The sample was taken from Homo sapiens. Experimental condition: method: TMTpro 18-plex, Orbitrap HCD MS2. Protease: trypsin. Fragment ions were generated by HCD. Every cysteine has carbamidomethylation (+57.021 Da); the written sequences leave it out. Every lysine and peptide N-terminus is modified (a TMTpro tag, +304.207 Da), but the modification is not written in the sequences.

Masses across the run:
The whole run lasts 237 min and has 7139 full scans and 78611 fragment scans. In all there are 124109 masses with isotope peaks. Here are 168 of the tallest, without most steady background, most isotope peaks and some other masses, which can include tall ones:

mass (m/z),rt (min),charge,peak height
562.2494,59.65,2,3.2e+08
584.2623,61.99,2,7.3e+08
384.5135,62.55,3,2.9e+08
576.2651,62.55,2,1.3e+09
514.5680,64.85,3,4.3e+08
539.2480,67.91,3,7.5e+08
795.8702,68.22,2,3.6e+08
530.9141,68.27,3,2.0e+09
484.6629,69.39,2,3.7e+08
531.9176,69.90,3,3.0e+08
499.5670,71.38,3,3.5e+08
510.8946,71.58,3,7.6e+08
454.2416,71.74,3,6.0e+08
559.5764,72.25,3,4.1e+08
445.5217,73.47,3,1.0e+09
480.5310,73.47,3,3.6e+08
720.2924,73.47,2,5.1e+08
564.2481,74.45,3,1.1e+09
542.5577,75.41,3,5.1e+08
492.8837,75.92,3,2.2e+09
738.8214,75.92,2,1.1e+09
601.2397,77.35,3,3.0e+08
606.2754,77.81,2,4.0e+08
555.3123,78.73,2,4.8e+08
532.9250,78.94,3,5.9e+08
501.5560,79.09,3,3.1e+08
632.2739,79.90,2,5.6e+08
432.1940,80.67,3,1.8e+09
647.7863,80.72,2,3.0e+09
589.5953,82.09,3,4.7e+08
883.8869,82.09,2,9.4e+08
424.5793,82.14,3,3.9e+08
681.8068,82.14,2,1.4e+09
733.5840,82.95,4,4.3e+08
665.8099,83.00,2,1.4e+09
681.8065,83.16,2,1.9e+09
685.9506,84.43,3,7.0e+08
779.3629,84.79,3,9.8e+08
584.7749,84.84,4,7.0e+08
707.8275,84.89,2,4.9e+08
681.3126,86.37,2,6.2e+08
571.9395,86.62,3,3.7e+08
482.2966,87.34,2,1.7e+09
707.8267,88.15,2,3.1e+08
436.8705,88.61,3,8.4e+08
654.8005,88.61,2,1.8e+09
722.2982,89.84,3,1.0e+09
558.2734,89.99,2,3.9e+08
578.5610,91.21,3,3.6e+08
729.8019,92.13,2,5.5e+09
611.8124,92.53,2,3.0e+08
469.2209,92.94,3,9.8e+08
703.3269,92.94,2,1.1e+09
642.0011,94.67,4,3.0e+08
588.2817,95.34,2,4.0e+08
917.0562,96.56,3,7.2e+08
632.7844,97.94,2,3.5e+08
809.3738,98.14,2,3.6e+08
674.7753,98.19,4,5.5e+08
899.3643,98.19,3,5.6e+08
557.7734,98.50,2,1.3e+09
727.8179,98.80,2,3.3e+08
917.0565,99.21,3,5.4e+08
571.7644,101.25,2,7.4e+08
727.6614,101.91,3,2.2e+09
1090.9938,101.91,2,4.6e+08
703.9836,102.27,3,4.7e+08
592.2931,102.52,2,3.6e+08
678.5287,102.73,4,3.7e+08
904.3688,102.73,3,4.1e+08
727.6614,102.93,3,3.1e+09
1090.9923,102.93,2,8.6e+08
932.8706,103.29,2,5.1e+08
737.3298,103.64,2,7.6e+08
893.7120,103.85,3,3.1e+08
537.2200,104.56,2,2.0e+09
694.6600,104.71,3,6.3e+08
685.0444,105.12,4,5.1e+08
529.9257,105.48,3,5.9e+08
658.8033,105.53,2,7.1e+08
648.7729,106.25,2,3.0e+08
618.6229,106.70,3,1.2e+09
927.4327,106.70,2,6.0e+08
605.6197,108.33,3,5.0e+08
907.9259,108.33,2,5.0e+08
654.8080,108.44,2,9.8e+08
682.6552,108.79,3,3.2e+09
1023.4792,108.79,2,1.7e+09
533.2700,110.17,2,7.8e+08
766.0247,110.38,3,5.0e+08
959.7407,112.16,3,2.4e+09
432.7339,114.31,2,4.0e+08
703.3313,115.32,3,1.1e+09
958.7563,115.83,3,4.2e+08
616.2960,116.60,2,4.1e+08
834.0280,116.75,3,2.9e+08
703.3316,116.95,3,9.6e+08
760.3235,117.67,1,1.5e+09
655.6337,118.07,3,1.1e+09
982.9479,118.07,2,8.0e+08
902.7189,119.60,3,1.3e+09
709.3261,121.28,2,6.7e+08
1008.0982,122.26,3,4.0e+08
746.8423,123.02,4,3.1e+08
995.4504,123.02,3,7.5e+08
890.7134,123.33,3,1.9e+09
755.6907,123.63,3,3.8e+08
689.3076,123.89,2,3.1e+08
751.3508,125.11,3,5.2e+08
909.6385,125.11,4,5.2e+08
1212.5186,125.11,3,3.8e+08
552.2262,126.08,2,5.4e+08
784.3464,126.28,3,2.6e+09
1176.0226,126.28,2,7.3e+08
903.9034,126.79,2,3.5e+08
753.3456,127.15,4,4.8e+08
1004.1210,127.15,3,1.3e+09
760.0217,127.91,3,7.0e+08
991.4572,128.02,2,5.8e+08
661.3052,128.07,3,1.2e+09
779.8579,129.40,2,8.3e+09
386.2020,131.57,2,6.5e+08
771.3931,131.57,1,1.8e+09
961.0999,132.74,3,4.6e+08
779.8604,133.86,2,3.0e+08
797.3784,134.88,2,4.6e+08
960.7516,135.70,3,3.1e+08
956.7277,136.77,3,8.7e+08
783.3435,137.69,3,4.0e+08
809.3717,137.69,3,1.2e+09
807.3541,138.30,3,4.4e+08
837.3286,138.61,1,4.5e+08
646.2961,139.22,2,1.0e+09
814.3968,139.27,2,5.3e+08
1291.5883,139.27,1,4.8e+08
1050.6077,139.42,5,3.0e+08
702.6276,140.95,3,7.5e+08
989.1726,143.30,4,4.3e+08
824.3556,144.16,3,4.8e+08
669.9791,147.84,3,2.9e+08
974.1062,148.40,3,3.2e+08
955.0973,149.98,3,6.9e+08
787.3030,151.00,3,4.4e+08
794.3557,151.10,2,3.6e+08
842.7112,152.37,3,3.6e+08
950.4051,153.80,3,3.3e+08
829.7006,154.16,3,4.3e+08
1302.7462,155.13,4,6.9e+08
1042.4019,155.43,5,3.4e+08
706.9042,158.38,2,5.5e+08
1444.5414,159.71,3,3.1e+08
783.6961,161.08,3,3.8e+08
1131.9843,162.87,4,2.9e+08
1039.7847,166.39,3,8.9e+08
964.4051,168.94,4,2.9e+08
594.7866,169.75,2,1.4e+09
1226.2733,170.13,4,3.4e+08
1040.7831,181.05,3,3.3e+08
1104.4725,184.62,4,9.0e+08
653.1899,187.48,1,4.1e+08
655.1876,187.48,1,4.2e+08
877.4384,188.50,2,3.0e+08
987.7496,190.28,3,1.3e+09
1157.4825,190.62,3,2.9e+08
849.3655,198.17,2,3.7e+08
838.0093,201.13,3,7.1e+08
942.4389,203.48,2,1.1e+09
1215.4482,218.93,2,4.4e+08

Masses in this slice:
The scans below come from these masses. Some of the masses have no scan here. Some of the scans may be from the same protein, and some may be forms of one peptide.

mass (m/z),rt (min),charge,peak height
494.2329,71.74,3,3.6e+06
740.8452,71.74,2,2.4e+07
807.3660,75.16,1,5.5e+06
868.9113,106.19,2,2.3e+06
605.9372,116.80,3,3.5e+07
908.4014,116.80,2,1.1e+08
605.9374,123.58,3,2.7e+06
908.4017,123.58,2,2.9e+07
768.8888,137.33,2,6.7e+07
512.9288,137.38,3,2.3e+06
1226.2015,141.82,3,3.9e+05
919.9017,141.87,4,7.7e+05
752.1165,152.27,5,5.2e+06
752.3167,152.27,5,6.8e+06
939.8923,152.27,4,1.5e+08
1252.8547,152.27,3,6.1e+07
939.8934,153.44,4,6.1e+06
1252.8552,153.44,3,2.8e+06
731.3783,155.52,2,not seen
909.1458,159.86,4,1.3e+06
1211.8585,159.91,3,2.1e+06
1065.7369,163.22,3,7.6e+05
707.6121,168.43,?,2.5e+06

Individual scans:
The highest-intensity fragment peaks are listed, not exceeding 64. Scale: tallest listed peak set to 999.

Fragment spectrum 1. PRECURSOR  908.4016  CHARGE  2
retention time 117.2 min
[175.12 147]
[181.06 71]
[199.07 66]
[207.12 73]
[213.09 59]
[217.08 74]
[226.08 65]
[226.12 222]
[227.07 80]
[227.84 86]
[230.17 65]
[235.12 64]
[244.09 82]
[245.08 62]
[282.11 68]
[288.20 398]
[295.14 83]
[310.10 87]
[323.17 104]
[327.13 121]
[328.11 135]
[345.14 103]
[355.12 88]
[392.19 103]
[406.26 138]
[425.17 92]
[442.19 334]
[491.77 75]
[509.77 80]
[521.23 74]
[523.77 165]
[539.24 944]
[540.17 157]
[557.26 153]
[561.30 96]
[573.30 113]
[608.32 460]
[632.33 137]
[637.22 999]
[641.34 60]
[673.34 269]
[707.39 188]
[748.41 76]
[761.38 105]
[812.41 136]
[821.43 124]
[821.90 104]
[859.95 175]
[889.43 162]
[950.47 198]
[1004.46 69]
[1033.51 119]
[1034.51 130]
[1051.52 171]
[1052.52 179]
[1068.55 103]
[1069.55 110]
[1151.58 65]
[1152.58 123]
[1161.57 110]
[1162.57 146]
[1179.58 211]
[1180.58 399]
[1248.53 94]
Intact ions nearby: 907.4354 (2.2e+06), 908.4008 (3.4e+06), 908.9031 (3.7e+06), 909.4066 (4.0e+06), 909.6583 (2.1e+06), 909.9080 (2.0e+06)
Interpretation: TSDVNETQPPQS[+79.9663]E
ID confidence: 0.99
Interpreted peaks: 540.17 is y4+ | 637.22 is y5+ | 406.26 is b1+ | 608.32 is b3+ | 707.39 is b4+ | 821.43 is b5+ | 950.47 is b6+ | 1051.52 is b7+ | 1179.58 is b8+ | 217.08 is y2-H3PO4+ | 345.14 is y3-H3PO4+ | 442.19 is y4-H3PO4+ | 539.24 is y5-H3PO4+ | 1033.51 is b7-H2O+ | 1161.57 is b8-H2O+ | 1151.58 is a8+ | 226.08 is int(NE-H2O) | 226.12 is int(QP) | 244.09 is int(NE) | 323.17 is int(QPP) | 1034.51 is b7-H2O+ isotope | 1052.52 is b7+ isotope | 1162.57 is b8-H2O+ isotope

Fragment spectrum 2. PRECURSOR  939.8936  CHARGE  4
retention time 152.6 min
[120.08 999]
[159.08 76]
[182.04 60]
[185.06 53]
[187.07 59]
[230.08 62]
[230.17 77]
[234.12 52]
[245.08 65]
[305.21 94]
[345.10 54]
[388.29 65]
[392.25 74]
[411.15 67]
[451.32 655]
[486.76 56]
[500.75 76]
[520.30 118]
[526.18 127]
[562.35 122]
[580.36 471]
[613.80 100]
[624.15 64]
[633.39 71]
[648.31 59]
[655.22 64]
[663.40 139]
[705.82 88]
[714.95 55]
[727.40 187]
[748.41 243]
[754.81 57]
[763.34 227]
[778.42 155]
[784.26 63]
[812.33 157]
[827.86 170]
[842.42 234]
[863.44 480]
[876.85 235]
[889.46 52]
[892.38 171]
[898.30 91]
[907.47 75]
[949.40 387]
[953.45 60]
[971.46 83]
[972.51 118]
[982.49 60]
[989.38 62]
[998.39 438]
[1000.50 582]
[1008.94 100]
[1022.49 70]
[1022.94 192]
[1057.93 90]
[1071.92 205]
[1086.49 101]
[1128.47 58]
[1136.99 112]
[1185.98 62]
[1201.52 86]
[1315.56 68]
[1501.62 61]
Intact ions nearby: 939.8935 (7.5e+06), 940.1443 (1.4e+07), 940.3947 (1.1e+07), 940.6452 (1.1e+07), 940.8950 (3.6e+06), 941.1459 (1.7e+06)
Interpretation: SQLDDHPES[+79.9663]DDEENFIDANDDEDM[+15.9949]EK
ID confidence: 0.99
Interpreted peaks: 451.32 is y1+ | 580.36 is y2+ | 727.40 is y3+ | 842.42 is y4+ | 971.46 is y5+ | 1086.49 is y6+ | 1201.52 is y7+ | 1315.56 is y8+ | 1501.62 is y10+ | 392.25 is b1+ | 520.30 is b2+ | 633.39 is b3+ | 748.41 is b4+ | 863.44 is b5+ | 1000.50 is b6+ | 500.75 is b6++ | 613.80 is b8++ | 754.81 is b10++ | 812.33 is b11++ | 876.85 is b12++ | 998.39 is b14++ | 1071.92 is b15++ | 1128.47 is b16++ | 1185.98 is b17++ | 562.35 is y2-H2O+ | 663.40 is y3-CH4SO+ | 778.42 is y4-CH4SO+ | 907.47 is y5-CH4SO+ | 953.45 is y5-H2O+ | 1022.49 is y6-CH4SO+ | 982.49 is b6-H2O+ | 648.31 is b9-H3PO4++ | 705.82 is b10-H3PO4++ | 763.34 is b11-H3PO4++ | 827.86 is b12-H3PO4++ | 892.38 is b13-H3PO4++ | 949.40 is b14-H3PO4++ | 989.38 is b14-H2O++ | 1022.94 is b15-H3PO4++ | 1136.99 is b17-H3PO4++ | 972.51 is a6+ | 159.08 is int(DA-CO) | 187.07 is int(DA) | 230.08 is int(ND) | 245.08 is int(DE) | 345.10 is int(NDD) | 624.15 is int(PES[+79.9663]DD) | 120.08 is imm(F) | 305.21 is tag ion

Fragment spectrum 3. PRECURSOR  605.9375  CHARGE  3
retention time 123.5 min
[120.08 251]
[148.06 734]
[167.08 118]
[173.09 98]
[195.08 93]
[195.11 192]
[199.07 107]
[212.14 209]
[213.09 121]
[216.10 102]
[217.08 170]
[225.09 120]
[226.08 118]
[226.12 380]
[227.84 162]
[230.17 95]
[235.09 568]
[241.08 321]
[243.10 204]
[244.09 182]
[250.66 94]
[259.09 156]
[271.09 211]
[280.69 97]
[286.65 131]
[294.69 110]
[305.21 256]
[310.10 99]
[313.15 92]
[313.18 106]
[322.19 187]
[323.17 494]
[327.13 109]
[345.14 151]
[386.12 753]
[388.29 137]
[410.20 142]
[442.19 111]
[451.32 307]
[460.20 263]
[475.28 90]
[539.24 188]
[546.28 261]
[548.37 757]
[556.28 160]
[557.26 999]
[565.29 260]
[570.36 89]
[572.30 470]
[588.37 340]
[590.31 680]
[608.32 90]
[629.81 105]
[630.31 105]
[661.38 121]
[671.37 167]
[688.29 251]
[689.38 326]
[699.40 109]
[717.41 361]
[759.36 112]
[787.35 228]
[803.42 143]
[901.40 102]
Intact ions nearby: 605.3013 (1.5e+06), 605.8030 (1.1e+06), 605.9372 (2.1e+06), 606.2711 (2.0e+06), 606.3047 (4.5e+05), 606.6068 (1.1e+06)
Interpretation: TS[+79.9663]DVNETQPPQSE
ID confidence: 0.90
Runners-up: T[+79.9663]SDVNETQPPQSE [0.10]
Localization is not certain.
Interpreted peaks, taking the likeliest candidate: 148.06 is y1+ | 235.09 is y2+ | 460.20 is y4+ | 557.26 is y5+ | 688.29 is b3+ | 787.35 is b4+ | 901.40 is b5+ | 217.08 is y2-H2O+ | 345.14 is y3-H2O+ | 442.19 is y4-H2O+ | 539.24 is y5-H2O+ | 475.28 is b2-H3PO4+ | 590.31 is b3-H3PO4+ | 689.38 is b4-H3PO4+ | 803.42 is b5-H3PO4+ | 759.36 is a4+ | 313.15 is int(PQS) | 323.17 is int(QPP) | 410.20 is int(PPQS) | 305.21 is tag ion

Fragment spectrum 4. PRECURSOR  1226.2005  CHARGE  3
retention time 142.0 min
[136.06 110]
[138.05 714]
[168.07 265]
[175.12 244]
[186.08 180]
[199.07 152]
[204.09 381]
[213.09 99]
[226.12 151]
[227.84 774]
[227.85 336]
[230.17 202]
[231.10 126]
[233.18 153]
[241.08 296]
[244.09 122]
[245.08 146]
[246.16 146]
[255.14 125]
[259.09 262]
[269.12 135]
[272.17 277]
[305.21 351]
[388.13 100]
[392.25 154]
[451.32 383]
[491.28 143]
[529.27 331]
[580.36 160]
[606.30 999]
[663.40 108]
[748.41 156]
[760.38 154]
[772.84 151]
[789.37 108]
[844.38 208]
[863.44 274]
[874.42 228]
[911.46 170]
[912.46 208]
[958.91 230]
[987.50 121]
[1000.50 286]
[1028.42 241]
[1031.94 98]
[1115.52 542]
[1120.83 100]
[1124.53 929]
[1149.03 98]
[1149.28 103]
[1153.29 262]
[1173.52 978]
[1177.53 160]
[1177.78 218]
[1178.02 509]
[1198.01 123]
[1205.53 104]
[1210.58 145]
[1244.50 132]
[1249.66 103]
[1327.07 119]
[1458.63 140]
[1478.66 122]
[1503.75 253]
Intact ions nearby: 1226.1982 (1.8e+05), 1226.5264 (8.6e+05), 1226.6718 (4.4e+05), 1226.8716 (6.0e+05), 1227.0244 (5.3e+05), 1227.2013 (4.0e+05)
Against scan 2, the neutral mass is about 79.97 Da lighter. Recurring here: scan 2's b1+, b4+, b5+, b6+, y1+ and y2+. Moved by the same mass, divided by the ion's charge: scan 2's b15++ to 1031.94.
Interpretation: SQLDDHPESDDEENFIDANDDEDM[+15.9949]EK
ID confidence: 0.90
Interpreted peaks: 451.32 is y1+ | 580.36 is y2+ | 392.25 is b1+ | 748.41 is b4+ | 863.44 is b5+ | 1000.50 is b6+ | 1031.94 is b15++ | 663.40 is y3-CH4SO+ | 305.21 is tag ion

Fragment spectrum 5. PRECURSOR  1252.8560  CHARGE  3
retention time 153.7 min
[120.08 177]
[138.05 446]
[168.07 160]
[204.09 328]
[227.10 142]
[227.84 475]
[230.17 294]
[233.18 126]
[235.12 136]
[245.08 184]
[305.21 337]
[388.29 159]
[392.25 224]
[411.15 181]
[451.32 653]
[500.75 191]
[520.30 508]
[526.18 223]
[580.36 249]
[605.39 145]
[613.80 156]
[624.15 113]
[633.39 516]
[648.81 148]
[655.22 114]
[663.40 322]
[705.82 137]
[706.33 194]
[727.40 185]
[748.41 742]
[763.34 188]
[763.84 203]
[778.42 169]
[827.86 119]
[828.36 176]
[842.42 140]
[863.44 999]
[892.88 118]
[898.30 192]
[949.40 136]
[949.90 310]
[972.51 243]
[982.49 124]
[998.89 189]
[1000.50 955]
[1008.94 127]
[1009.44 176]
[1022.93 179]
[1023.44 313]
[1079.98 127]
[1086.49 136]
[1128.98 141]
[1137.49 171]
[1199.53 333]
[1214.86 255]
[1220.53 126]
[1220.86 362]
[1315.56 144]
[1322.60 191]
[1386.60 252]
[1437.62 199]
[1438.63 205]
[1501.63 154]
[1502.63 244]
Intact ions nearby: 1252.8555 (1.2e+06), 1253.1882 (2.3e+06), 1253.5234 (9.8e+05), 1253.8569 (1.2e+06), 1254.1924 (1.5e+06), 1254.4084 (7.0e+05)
Same neutral mass as scan 2, in a different charge state. Shared peaks include that scan's b8++, y1+, y2+, y3+, y4+, y6+, y8+ and y10+.
Interpretation: SQLDDHPES[+79.9663]DDEENFIDANDDEDM[+15.9949]EK
ID confidence: 0.99
Interpreted peaks: 451.32 is y1+ | 580.36 is y2+ | 727.40 is y3+ | 842.42 is y4+ | 1086.49 is y6+ | 1315.56 is y8+ | 1386.60 is y9+ | 1501.63 is y10+ | 392.25 is b1+ | 520.30 is b2+ | 633.39 is b3+ | 748.41 is b4+ | 863.44 is b5+ | 1000.50 is b6+ | 500.75 is b6++ | 613.80 is b8++ | 663.40 is y3-CH4SO+ | 778.42 is y4-CH4SO+ | 1322.60 is y9-CH4SO+ | 1437.62 is y10-CH4SO+ | 982.49 is b6-H2O+ | 705.82 is b10-H3PO4++ | 763.34 is b11-H3PO4++ | 827.86 is b12-H3PO4++ | 949.40 is b14-H3PO4++ | 1022.93 is b15-H3PO4++ | 605.39 is a3+ | 972.51 is a6+ | 227.10 is int(PE) | 235.12 is int(HP) | 245.08 is int(DE) | 624.15 is int(PES[+79.9663]DD) | 120.08 is imm(F) | 305.21 is tag ion | 706.33 is b10-H3PO4++ isotope | 763.84 is b11-H3PO4++ isotope | 828.36 is b12-H3PO4++ isotope | 1023.44 is b15-H3PO4++ isotope | 1438.63 is y10-CH4SO+ isotope | 1502.63 is y10+ isotope

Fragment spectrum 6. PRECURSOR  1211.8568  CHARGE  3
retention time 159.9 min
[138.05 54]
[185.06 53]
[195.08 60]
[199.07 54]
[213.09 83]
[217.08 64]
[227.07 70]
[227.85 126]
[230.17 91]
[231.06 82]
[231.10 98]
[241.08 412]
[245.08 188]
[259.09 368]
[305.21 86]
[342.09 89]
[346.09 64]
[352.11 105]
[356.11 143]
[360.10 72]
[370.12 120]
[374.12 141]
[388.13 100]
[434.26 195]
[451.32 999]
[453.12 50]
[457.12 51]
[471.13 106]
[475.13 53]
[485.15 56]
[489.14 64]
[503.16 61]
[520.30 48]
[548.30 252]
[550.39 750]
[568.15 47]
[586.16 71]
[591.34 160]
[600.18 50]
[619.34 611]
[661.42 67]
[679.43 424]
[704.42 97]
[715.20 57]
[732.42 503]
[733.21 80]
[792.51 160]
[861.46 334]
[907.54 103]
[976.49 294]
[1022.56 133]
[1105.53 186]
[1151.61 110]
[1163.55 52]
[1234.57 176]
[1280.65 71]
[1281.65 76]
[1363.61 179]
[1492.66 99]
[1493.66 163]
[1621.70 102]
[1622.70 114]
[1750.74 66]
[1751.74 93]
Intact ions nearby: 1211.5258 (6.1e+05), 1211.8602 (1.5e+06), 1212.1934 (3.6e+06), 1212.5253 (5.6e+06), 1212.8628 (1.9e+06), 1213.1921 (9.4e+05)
Interpretation: ENAIEDEEEEEEEDDDEEEDDLEVK
ID confidence: 0.99
Interpreted peaks: 451.32 is y1+ | 550.39 is y2+ | 679.43 is y3+ | 792.51 is y4+ | 907.54 is y5+ | 1022.56 is y6+ | 1151.61 is y7+ | 1280.65 is y8+ | 434.26 is b1+ | 548.30 is b2+ | 619.34 is b3+ | 732.42 is b4+ | 861.46 is b5+ | 976.49 is b6+ | 1105.53 is b7+ | 1234.57 is b8+ | 1363.61 is b9+ | 1492.66 is b10+ | 1621.70 is b11+ | 1750.74 is b12+ | 661.42 is y3-H2O+ | 520.30 is a2+ | 591.34 is a3+ | 704.42 is a4+ | 217.08 is int(ED-CO) | 227.07 is int(ED-H2O) | 231.06 is int(DD) | 231.10 is int(EE-CO) | 241.08 is int(EE-H2O) | 245.08 is int(ED) | 259.09 is int(EE) | 342.09 is int(EDD-H2O) | 346.09 is int(DDD) | 356.11 is int(EDE-H2O) | 360.10 is int(EDD) | 370.12 is int(EEE-H2O) | 374.12 is int(EDE) | 388.13 is int(EEE) | 475.13 is int(EDDD) | 489.14 is int(EEDD) | 503.16 is int(EDEE) | 305.21 is tag ion | 1281.65 is y8+ isotope | 1493.66 is b10+ isotope | 1622.70 is b11+ isotope | 1751.74 is b12+ isotope

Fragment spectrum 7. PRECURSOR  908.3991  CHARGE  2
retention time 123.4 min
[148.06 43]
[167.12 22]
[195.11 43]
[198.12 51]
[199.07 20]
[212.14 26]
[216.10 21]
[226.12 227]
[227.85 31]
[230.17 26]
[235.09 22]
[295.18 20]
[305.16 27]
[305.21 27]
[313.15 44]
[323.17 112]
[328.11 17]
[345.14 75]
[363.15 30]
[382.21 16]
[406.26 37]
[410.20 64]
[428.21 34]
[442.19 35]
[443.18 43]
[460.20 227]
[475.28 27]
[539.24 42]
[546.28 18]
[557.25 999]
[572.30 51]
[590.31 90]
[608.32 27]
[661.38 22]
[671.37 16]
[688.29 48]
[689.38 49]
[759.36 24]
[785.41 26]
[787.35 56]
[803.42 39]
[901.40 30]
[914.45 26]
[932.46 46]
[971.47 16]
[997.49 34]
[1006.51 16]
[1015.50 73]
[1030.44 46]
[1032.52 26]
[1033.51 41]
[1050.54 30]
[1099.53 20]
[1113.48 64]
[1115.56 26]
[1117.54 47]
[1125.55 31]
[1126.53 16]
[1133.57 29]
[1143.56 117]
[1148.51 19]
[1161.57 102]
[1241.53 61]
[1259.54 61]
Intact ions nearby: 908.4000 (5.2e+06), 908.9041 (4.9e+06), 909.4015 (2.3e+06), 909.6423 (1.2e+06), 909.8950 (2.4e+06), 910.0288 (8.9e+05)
Same neutral mass as scan 3, at another charge and at about the same time. Recurring here: scan 3's b3+, b4+, b5+, y1+, y2+, y4+ and y5+.
Interpretation: TS[+79.9663]DVNETQPPQSE
ID confidence: 0.98
Interpreted peaks: 148.06 is y1+ | 235.09 is y2+ | 363.15 is y3+ | 460.20 is y4+ | 557.25 is y5+ | 406.26 is b1+ | 688.29 is b3+ | 787.35 is b4+ | 901.40 is b5+ | 1030.44 is b6+ | 1259.54 is b8+ | 345.14 is y3-H2O+ | 442.19 is y4-H2O+ | 443.18 is y4-NH3+ | 539.24 is y5-H2O+ | 475.28 is b2-H3PO4+ | 590.31 is b3-H3PO4+ | 689.38 is b4-H3PO4+ | 803.42 is b5-H3PO4+ | 932.46 is b6-H3PO4+ | 1033.51 is b7-H3PO4+ | 1113.48 is b7-H2O+ | 1161.57 is b8-H3PO4+ | 1241.53 is b8-H2O+ | 759.36 is a4+ | 167.12 is int(PP-CO) | 195.11 is int(PP) | 198.12 is int(QP-CO) | 216.10 is int(QS) | 226.12 is int(QP) | 313.15 is int(PQS) | 323.17 is int(QPP) | 410.20 is int(PPQS) | 305.21 is tag ion

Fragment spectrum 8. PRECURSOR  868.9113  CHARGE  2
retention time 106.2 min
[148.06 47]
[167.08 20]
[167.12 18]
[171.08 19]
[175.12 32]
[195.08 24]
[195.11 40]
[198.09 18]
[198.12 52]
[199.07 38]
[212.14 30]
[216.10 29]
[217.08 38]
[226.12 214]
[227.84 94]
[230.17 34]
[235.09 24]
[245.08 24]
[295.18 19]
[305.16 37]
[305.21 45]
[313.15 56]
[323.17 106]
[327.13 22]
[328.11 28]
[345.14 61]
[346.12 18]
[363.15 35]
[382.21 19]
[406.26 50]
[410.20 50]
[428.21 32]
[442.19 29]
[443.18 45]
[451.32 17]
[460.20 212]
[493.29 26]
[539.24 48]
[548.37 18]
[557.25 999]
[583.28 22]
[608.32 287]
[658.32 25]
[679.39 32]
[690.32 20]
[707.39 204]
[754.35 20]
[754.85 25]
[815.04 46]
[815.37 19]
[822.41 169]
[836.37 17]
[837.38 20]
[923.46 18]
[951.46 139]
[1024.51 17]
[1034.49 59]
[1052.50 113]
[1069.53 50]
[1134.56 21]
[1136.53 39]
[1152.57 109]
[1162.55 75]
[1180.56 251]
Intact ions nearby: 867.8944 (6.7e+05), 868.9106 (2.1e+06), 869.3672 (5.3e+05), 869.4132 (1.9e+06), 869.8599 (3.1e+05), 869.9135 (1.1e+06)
Compared with scan 7, this peptide measures about 78.98 Da lighter. The peaks in common include scan 7's b1+, y1+, y2+, y3+, y4+ and y5+. Shifted by that mass: that scan's b5+ to 822.41, b6+ to 951.46, b8+ to 1180.56.
Interpretation: TSDVN[+0.9840]ETQPPQSE
ID confidence: 0.99
Interpreted peaks: 148.06 is y1+ | 235.09 is y2+ | 363.15 is y3+ | 460.20 is y4+ | 557.25 is y5+ | 406.26 is b1+ | 493.29 is b2+ | 608.32 is b3+ | 707.39 is b4+ | 822.41 is b5+ | 951.46 is b6+ | 1052.50 is b7+ | 1180.56 is b8+ | 217.08 is y2-H2O+ | 345.14 is y3-H2O+ | 346.12 is y3-NH3+ | 442.19 is y4-H2O+ | 443.18 is y4-NH3+ | 539.24 is y5-H2O+ | 1034.49 is b7-H2O+ | 1162.55 is b8-H2O+ | 679.39 is a4+ | 923.46 is a6+ | 1024.51 is a7+ | 1152.57 is a8+ | 167.12 is int(PP-CO) | 195.11 is int(PP) | 198.09 is int(QS-H2O) | 198.12 is int(QP-CO) | 216.10 is int(QS) | 226.12 is int(QP) | 245.08 is int(N[+0.9840]E) | 313.15 is int(PQS) | 323.17 is int(QPP) | 410.20 is int(PPQS) | 305.21 is tag ion

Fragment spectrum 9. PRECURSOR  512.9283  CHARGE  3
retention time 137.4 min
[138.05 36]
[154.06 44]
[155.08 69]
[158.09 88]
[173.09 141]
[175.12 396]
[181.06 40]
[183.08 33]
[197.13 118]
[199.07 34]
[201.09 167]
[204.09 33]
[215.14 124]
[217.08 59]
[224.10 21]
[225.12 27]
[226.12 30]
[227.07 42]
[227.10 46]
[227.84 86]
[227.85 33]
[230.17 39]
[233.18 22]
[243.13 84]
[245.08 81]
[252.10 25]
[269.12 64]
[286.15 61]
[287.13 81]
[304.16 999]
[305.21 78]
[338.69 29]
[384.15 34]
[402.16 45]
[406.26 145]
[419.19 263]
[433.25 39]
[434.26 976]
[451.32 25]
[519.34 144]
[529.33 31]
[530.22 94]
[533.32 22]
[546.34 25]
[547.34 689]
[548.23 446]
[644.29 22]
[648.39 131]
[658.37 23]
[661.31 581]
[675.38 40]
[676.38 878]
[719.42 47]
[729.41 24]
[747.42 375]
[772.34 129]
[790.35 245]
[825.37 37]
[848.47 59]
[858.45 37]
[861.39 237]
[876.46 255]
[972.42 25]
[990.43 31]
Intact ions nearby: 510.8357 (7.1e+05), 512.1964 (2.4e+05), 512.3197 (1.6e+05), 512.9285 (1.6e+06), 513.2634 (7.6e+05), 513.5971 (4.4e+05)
Interpretation: ELEAELEDER
ID confidence: 0.99
Interpreted peaks: 175.12 is y1+ | 304.16 is y2+ | 419.19 is y3+ | 548.23 is y4+ | 661.31 is y5+ | 790.35 is y6+ | 861.39 is y7+ | 990.43 is y8+ | 434.26 is b1+ | 547.34 is b2+ | 676.38 is b3+ | 747.42 is b4+ | 876.46 is b5+ | 158.09 is y1-NH3+ | 286.15 is y2-H2O+ | 287.13 is y2-NH3+ | 402.16 is y3-NH3+ | 530.22 is y4-H2O+ | 644.29 is y5-NH3+ | 772.34 is y6-H2O+ | 972.42 is y8-H2O+ | 529.33 is b2-H2O+ | 658.37 is b3-H2O+ | 729.41 is b4-H2O+ | 858.45 is b5-H2O+ | 406.26 is a1+ | 519.34 is a2+ | 648.39 is a3+ | 719.42 is a4+ | 848.47 is a5+ | 173.09 is int(EA-CO) | 183.08 is int(EA-H2O) | 201.09 is int(EA) | 215.14 is int(LE-CO) | 217.08 is int(ED-CO) | 225.12 is int(LE-H2O) | 227.07 is int(ED-H2O) | 243.13 is int(LE) | 245.08 is int(ED) | 305.21 is tag ion

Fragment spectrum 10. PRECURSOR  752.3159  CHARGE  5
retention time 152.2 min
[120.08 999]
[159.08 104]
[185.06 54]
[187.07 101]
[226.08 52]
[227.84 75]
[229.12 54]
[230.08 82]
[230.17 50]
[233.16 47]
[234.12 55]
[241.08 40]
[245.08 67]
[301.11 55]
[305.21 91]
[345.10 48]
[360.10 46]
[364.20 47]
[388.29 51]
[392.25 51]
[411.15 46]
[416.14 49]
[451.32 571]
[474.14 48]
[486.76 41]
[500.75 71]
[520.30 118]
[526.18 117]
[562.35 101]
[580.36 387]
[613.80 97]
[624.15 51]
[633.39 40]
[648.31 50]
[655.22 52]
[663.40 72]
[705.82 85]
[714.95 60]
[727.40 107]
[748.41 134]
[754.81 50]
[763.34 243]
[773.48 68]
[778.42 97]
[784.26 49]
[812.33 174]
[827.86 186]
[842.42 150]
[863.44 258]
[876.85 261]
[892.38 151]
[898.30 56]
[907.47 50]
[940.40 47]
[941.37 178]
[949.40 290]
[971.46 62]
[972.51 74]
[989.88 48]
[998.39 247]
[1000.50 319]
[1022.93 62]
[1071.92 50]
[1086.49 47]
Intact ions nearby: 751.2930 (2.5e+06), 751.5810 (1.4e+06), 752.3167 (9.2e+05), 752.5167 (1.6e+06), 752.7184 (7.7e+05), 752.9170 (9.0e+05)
Interpretation: SQLDDHPES[+79.9663]DDEENFIDANDDEDM[+15.9949]EK selected as M+1
ID confidence: 0.95
Interpreted peaks: 451.32 is y1+ | 580.36 is y2+ | 727.40 is y3+ | 364.20 is y3++ | 842.42 is y4+ | 971.46 is y5+ | 1086.49 is y6+ | 392.25 is b1+ | 520.30 is b2+ | 633.39 is b3+ | 748.41 is b4+ | 863.44 is b5+ | 1000.50 is b6+ | 500.75 is b6++ | 613.80 is b8++ | 754.81 is b10++ | 812.33 is b11++ | 876.85 is b12++ | 941.37 is b13++ | 998.39 is b14++ | 1071.92 is b15++ | 562.35 is y2-H2O+ | 663.40 is y3-CH4SO+ | 778.42 is y4-CH4SO+ | 907.47 is y5-CH4SO+ | 648.31 is b9-H3PO4++ | 705.82 is b10-H3PO4++ | 763.34 is b11-H3PO4++ | 827.86 is b12-H3PO4++ | 892.38 is b13-H3PO4++ | 949.40 is b14-H3PO4++ | 989.88 is b14-NH3++ | 1022.93 is b15-H3PO4++ | 972.51 is a6+ | 159.08 is int(DA-CO) | 187.07 is int(DA) | 229.12 is int(LD) | 230.08 is int(ND) | 245.08 is int(DE) | 301.11 is int(DAN) | 345.10 is int(NDD) | 360.10 is int(DDE) | 416.14 is int(DAND) | 474.14 is int(NDDE) | 624.15 is int(PES[+79.9663]DD) | 120.08 is imm(F) | 305.21 is tag ion

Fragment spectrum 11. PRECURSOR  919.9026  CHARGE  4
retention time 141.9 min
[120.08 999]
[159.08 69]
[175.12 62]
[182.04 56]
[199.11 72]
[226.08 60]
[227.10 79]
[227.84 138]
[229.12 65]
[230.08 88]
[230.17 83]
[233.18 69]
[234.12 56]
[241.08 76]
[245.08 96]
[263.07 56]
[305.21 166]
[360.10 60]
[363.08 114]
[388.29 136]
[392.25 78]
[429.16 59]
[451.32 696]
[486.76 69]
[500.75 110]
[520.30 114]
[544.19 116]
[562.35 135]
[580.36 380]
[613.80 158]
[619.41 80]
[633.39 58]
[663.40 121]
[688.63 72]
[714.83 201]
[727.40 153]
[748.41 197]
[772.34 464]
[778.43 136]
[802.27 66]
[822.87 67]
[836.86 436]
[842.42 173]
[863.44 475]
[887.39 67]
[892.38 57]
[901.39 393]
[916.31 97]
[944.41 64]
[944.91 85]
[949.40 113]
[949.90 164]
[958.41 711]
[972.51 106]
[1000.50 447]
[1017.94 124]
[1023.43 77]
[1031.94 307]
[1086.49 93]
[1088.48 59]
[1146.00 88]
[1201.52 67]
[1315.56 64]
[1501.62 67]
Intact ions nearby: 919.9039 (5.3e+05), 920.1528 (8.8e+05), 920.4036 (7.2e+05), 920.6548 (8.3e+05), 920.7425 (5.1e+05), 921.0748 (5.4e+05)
Same neutral mass as scan 4, in a different charge state and at about the same time. Recurring here: scan 4's b1+, b4+, b5+, b6+, b15++, y1+ and y2+.
Interpretation: SQLDDHPESDDEENFIDANDDEDM[+15.9949]EK
ID confidence: 0.99
Interpreted peaks: 451.32 is y1+ | 580.36 is y2+ | 727.40 is y3+ | 842.42 is y4+ | 1086.49 is y6+ | 1201.52 is y7+ | 1315.56 is y8+ | 1501.62 is y10+ | 392.25 is b1+ | 520.30 is b2+ | 633.39 is b3+ | 748.41 is b4+ | 863.44 is b5+ | 1000.50 is b6+ | 500.75 is b6++ | 613.80 is b8++ | 714.83 is b10++ | 772.34 is b11++ | 836.86 is b12++ | 901.39 is b13++ | 958.41 is b14++ | 1031.94 is b15++ | 1088.48 is b16++ | 1146.00 is b17++ | 562.35 is y2-H2O+ | 663.40 is y3-CH4SO+ | 778.43 is y4-CH4SO+ | 892.38 is b13-H2O++ | 949.40 is b14-H2O++ | 949.90 is b14-NH3++ | 1023.43 is b15-NH3++ | 972.51 is a6+ | 199.11 is int(PE-CO) | 227.10 is int(PE) | 229.12 is int(LD) | 230.08 is int(ND) | 245.08 is int(DE) | 263.07 is int(DM[+15.9949]) | 360.10 is int(DDE) | 429.16 is int(PESD) | 544.19 is int(PESDD) | 120.08 is imm(F) | 305.21 is tag ion

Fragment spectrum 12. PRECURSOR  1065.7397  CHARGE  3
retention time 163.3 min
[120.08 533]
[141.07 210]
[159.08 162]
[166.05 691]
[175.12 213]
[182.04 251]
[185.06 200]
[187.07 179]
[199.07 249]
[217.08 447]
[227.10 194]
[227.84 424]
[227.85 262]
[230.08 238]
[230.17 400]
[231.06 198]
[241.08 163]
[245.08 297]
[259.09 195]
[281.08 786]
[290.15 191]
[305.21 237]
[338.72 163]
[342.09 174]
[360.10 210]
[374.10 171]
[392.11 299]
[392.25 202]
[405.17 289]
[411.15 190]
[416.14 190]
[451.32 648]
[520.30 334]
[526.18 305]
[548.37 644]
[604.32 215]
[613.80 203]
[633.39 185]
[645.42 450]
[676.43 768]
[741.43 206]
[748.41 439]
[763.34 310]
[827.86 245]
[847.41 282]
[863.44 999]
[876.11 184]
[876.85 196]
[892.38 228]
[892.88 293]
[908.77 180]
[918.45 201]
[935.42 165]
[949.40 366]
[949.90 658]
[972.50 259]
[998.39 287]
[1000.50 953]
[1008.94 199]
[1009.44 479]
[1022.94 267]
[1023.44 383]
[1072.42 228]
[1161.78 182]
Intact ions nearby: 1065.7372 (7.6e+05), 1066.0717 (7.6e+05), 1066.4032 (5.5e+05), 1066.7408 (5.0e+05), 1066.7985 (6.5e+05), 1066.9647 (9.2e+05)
Against scan 2, this peptide measures about 561.35 Da lighter. The peaks in common include scan 2's b2+, b3+, b4+, b5+, b6+, b8++, b12++ and b14++. Moved by the same mass: that scan's y3+ to 166.05 (y1+ here), y4+ to 281.08 (y2+ here).
Interpretation: SQLDDHPES[+79.9663]DDEENFIDANDDEDM[+15.9949]
ID confidence: 0.99
Interpreted peaks: 166.05 is y1+ | 281.08 is y2+ | 392.25 is b1+ | 520.30 is b2+ | 633.39 is b3+ | 748.41 is b4+ | 863.44 is b5+ | 1000.50 is b6+ | 613.80 is b8++ | 876.85 is b12++ | 998.39 is b14++ | 217.08 is y2-CH4SO+ | 392.11 is y3-H2O+ | 763.34 is b11-H3PO4++ | 827.86 is b12-H3PO4++ | 892.38 is b13-H3PO4++ | 949.40 is b14-H3PO4++ | 1022.94 is b15-H3PO4++ | 972.50 is a6+ | 342.09 is int(DDE-H2O) | 360.10 is int(DDE) | 416.14 is int(DAND) | 120.08 is imm(F) | 305.21 is tag ion | 892.88 is b13-H3PO4++ isotope | 949.90 is b14-H3PO4++ isotope | 1023.44 is b15-H3PO4++ isotope

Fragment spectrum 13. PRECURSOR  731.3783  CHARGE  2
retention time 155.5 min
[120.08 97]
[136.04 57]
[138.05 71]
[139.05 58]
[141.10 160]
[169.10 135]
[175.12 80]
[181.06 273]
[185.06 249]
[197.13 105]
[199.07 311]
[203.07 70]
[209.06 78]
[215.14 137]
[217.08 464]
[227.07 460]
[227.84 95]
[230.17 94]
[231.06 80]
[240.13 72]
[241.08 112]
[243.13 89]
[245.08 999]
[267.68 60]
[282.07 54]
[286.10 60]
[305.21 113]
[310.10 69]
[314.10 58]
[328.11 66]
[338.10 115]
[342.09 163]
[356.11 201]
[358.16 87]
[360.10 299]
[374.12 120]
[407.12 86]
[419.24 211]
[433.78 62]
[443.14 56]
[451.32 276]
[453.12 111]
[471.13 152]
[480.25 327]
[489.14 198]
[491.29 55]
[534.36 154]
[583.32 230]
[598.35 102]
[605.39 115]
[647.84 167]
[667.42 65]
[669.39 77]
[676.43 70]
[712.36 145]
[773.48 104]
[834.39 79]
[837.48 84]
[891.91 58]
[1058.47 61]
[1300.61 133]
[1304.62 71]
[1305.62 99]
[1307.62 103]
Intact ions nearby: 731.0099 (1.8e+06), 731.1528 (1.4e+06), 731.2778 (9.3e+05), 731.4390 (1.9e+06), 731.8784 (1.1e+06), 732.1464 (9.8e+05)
Interpretation: VCFVGDGFTR
ID confidence: 0.90
Interpreted peaks: 175.12 is y1+ | 480.25 is y4+ | 1058.47 is y9+ | 120.08 is imm(F) | 305.21 is tag ion

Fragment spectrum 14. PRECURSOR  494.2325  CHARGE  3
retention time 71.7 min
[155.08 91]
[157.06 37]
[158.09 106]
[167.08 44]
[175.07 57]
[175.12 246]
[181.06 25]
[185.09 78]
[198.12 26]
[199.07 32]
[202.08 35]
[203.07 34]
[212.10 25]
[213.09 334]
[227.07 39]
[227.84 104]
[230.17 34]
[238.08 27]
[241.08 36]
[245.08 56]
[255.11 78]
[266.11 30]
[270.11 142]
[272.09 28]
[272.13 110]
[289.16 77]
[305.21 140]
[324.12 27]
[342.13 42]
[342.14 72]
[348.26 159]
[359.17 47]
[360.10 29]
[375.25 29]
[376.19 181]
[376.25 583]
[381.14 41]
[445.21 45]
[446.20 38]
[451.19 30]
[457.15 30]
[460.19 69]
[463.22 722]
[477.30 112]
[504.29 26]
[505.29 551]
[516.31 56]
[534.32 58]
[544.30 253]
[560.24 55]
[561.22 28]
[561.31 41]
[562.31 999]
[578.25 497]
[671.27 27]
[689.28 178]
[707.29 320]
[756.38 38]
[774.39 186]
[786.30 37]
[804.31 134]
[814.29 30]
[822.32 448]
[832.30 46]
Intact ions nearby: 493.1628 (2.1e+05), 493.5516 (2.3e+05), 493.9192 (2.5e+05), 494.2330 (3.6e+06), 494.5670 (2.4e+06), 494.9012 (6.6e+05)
Interpretation: AEGPDEDSSNR
ID confidence: 0.99
Interpreted peaks: 175.12 is y1+ | 289.16 is y2+ | 376.19 is y3+ | 463.22 is y4+ | 578.25 is y5+ | 707.29 is y6+ | 822.32 is y7+ | 460.19 is y8++ | 376.25 is b1+ | 505.29 is b2+ | 562.31 is b3+ | 774.39 is b5+ | 158.09 is y1-NH3+ | 272.13 is y2-NH3+ | 359.17 is y3-NH3+ | 445.21 is y4-H2O+ | 446.20 is y4-NH3+ | 560.24 is y5-H2O+ | 561.22 is y5-NH3+ | 689.28 is y6-H2O+ | 804.31 is y7-H2O+ | 451.19 is y8-H2O++ | 544.30 is b3-H2O+ | 756.38 is b5-H2O+ | 348.26 is a1+ | 477.30 is a2+ | 534.32 is a3+ | 155.08 is int(GP) | 157.06 is int(SS-H2O) | 175.07 is int(SS) | 185.09 is int(PD-CO) | 202.08 is int(SN) | 203.07 is int(DS) | 213.09 is int(PD) | 227.07 is int(DE-H2O) | 245.08 is int(DE) | 270.11 is int(GPD) | 324.12 is int(PDE-H2O) | 342.13 is int(PDE) | 360.10 is int(DED) | 457.15 is int(PDED) | 305.21 is tag ion

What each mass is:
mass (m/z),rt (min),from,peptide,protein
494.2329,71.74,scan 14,AEGPDEDSSNR,PDIA4
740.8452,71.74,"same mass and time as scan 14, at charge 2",AEGPDEDSSNR,PDIA4
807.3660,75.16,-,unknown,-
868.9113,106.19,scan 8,TSDVN[+0.9840]ETQPPQSE,MYH10
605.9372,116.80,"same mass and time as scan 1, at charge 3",TSDVNETQPPQS[+79.9663]E,MYH10
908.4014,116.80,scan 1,TSDVNETQPPQS[+79.9663]E,MYH10
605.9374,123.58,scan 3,TS[+79.9663]DVNETQPPQSE (site uncertain),MYH10
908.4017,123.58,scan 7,TS[+79.9663]DVNETQPPQSE,MYH10
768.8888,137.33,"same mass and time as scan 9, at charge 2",ELEAELEDER,MYH10
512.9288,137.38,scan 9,ELEAELEDER,MYH10
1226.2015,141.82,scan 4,SQLDDHPESDDEENFIDANDDEDM[+15.9949]EK,CEBPZ
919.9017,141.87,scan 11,SQLDDHPESDDEENFIDANDDEDM[+15.9949]EK,CEBPZ
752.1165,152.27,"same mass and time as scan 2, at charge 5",SQLDDHPES[+79.9663]DDEENFIDANDDEDM[+15.9949]EK,CEBPZ
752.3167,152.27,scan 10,SQLDDHPES[+79.9663]DDEENFIDANDDEDM[+15.9949]EK selected as M+1,CEBPZ
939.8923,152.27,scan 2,SQLDDHPES[+79.9663]DDEENFIDANDDEDM[+15.9949]EK,CEBPZ
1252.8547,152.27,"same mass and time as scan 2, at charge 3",SQLDDHPES[+79.9663]DDEENFIDANDDEDM[+15.9949]EK,CEBPZ
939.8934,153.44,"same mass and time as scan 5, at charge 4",SQLDDHPES[+79.9663]DDEENFIDANDDEDM[+15.9949]EK,CEBPZ
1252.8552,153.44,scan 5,SQLDDHPES[+79.9663]DDEENFIDANDDEDM[+15.9949]EK,CEBPZ
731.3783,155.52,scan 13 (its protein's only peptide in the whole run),VCFVGDGFTR,NSA2 (rests on one peptide)
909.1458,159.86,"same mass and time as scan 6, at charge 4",ENAIEDEEEEEEEDDDEEEDDLEVK,PDIA4
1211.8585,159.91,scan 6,ENAIEDEEEEEEEDDDEEEDDLEVK,PDIA4
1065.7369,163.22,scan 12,SQLDDHPES[+79.9663]DDEENFIDANDDEDM[+15.9949],CEBPZ
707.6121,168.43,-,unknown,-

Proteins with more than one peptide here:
- Scans 1, 3, 7, 8 and 9: 2 peptides of Myosin-10 (MYH10, P35580). These scans cover residues 1600-1609 and 1964-1976 of its 1976 residues.
- Scans 2, 4, 5, 10, 11 and 12: 2 peptides of CCAAT/enhancer-binding protein zeta (CEBPZ, Q03701). These scans cover residues 621-646 of its 1054 residues.
- Scans 6 and 14: 2 peptides of Protein disulfide-isomerase A4 (PDIA4, P13667). These scans cover residues 24-59 of its 645 residues.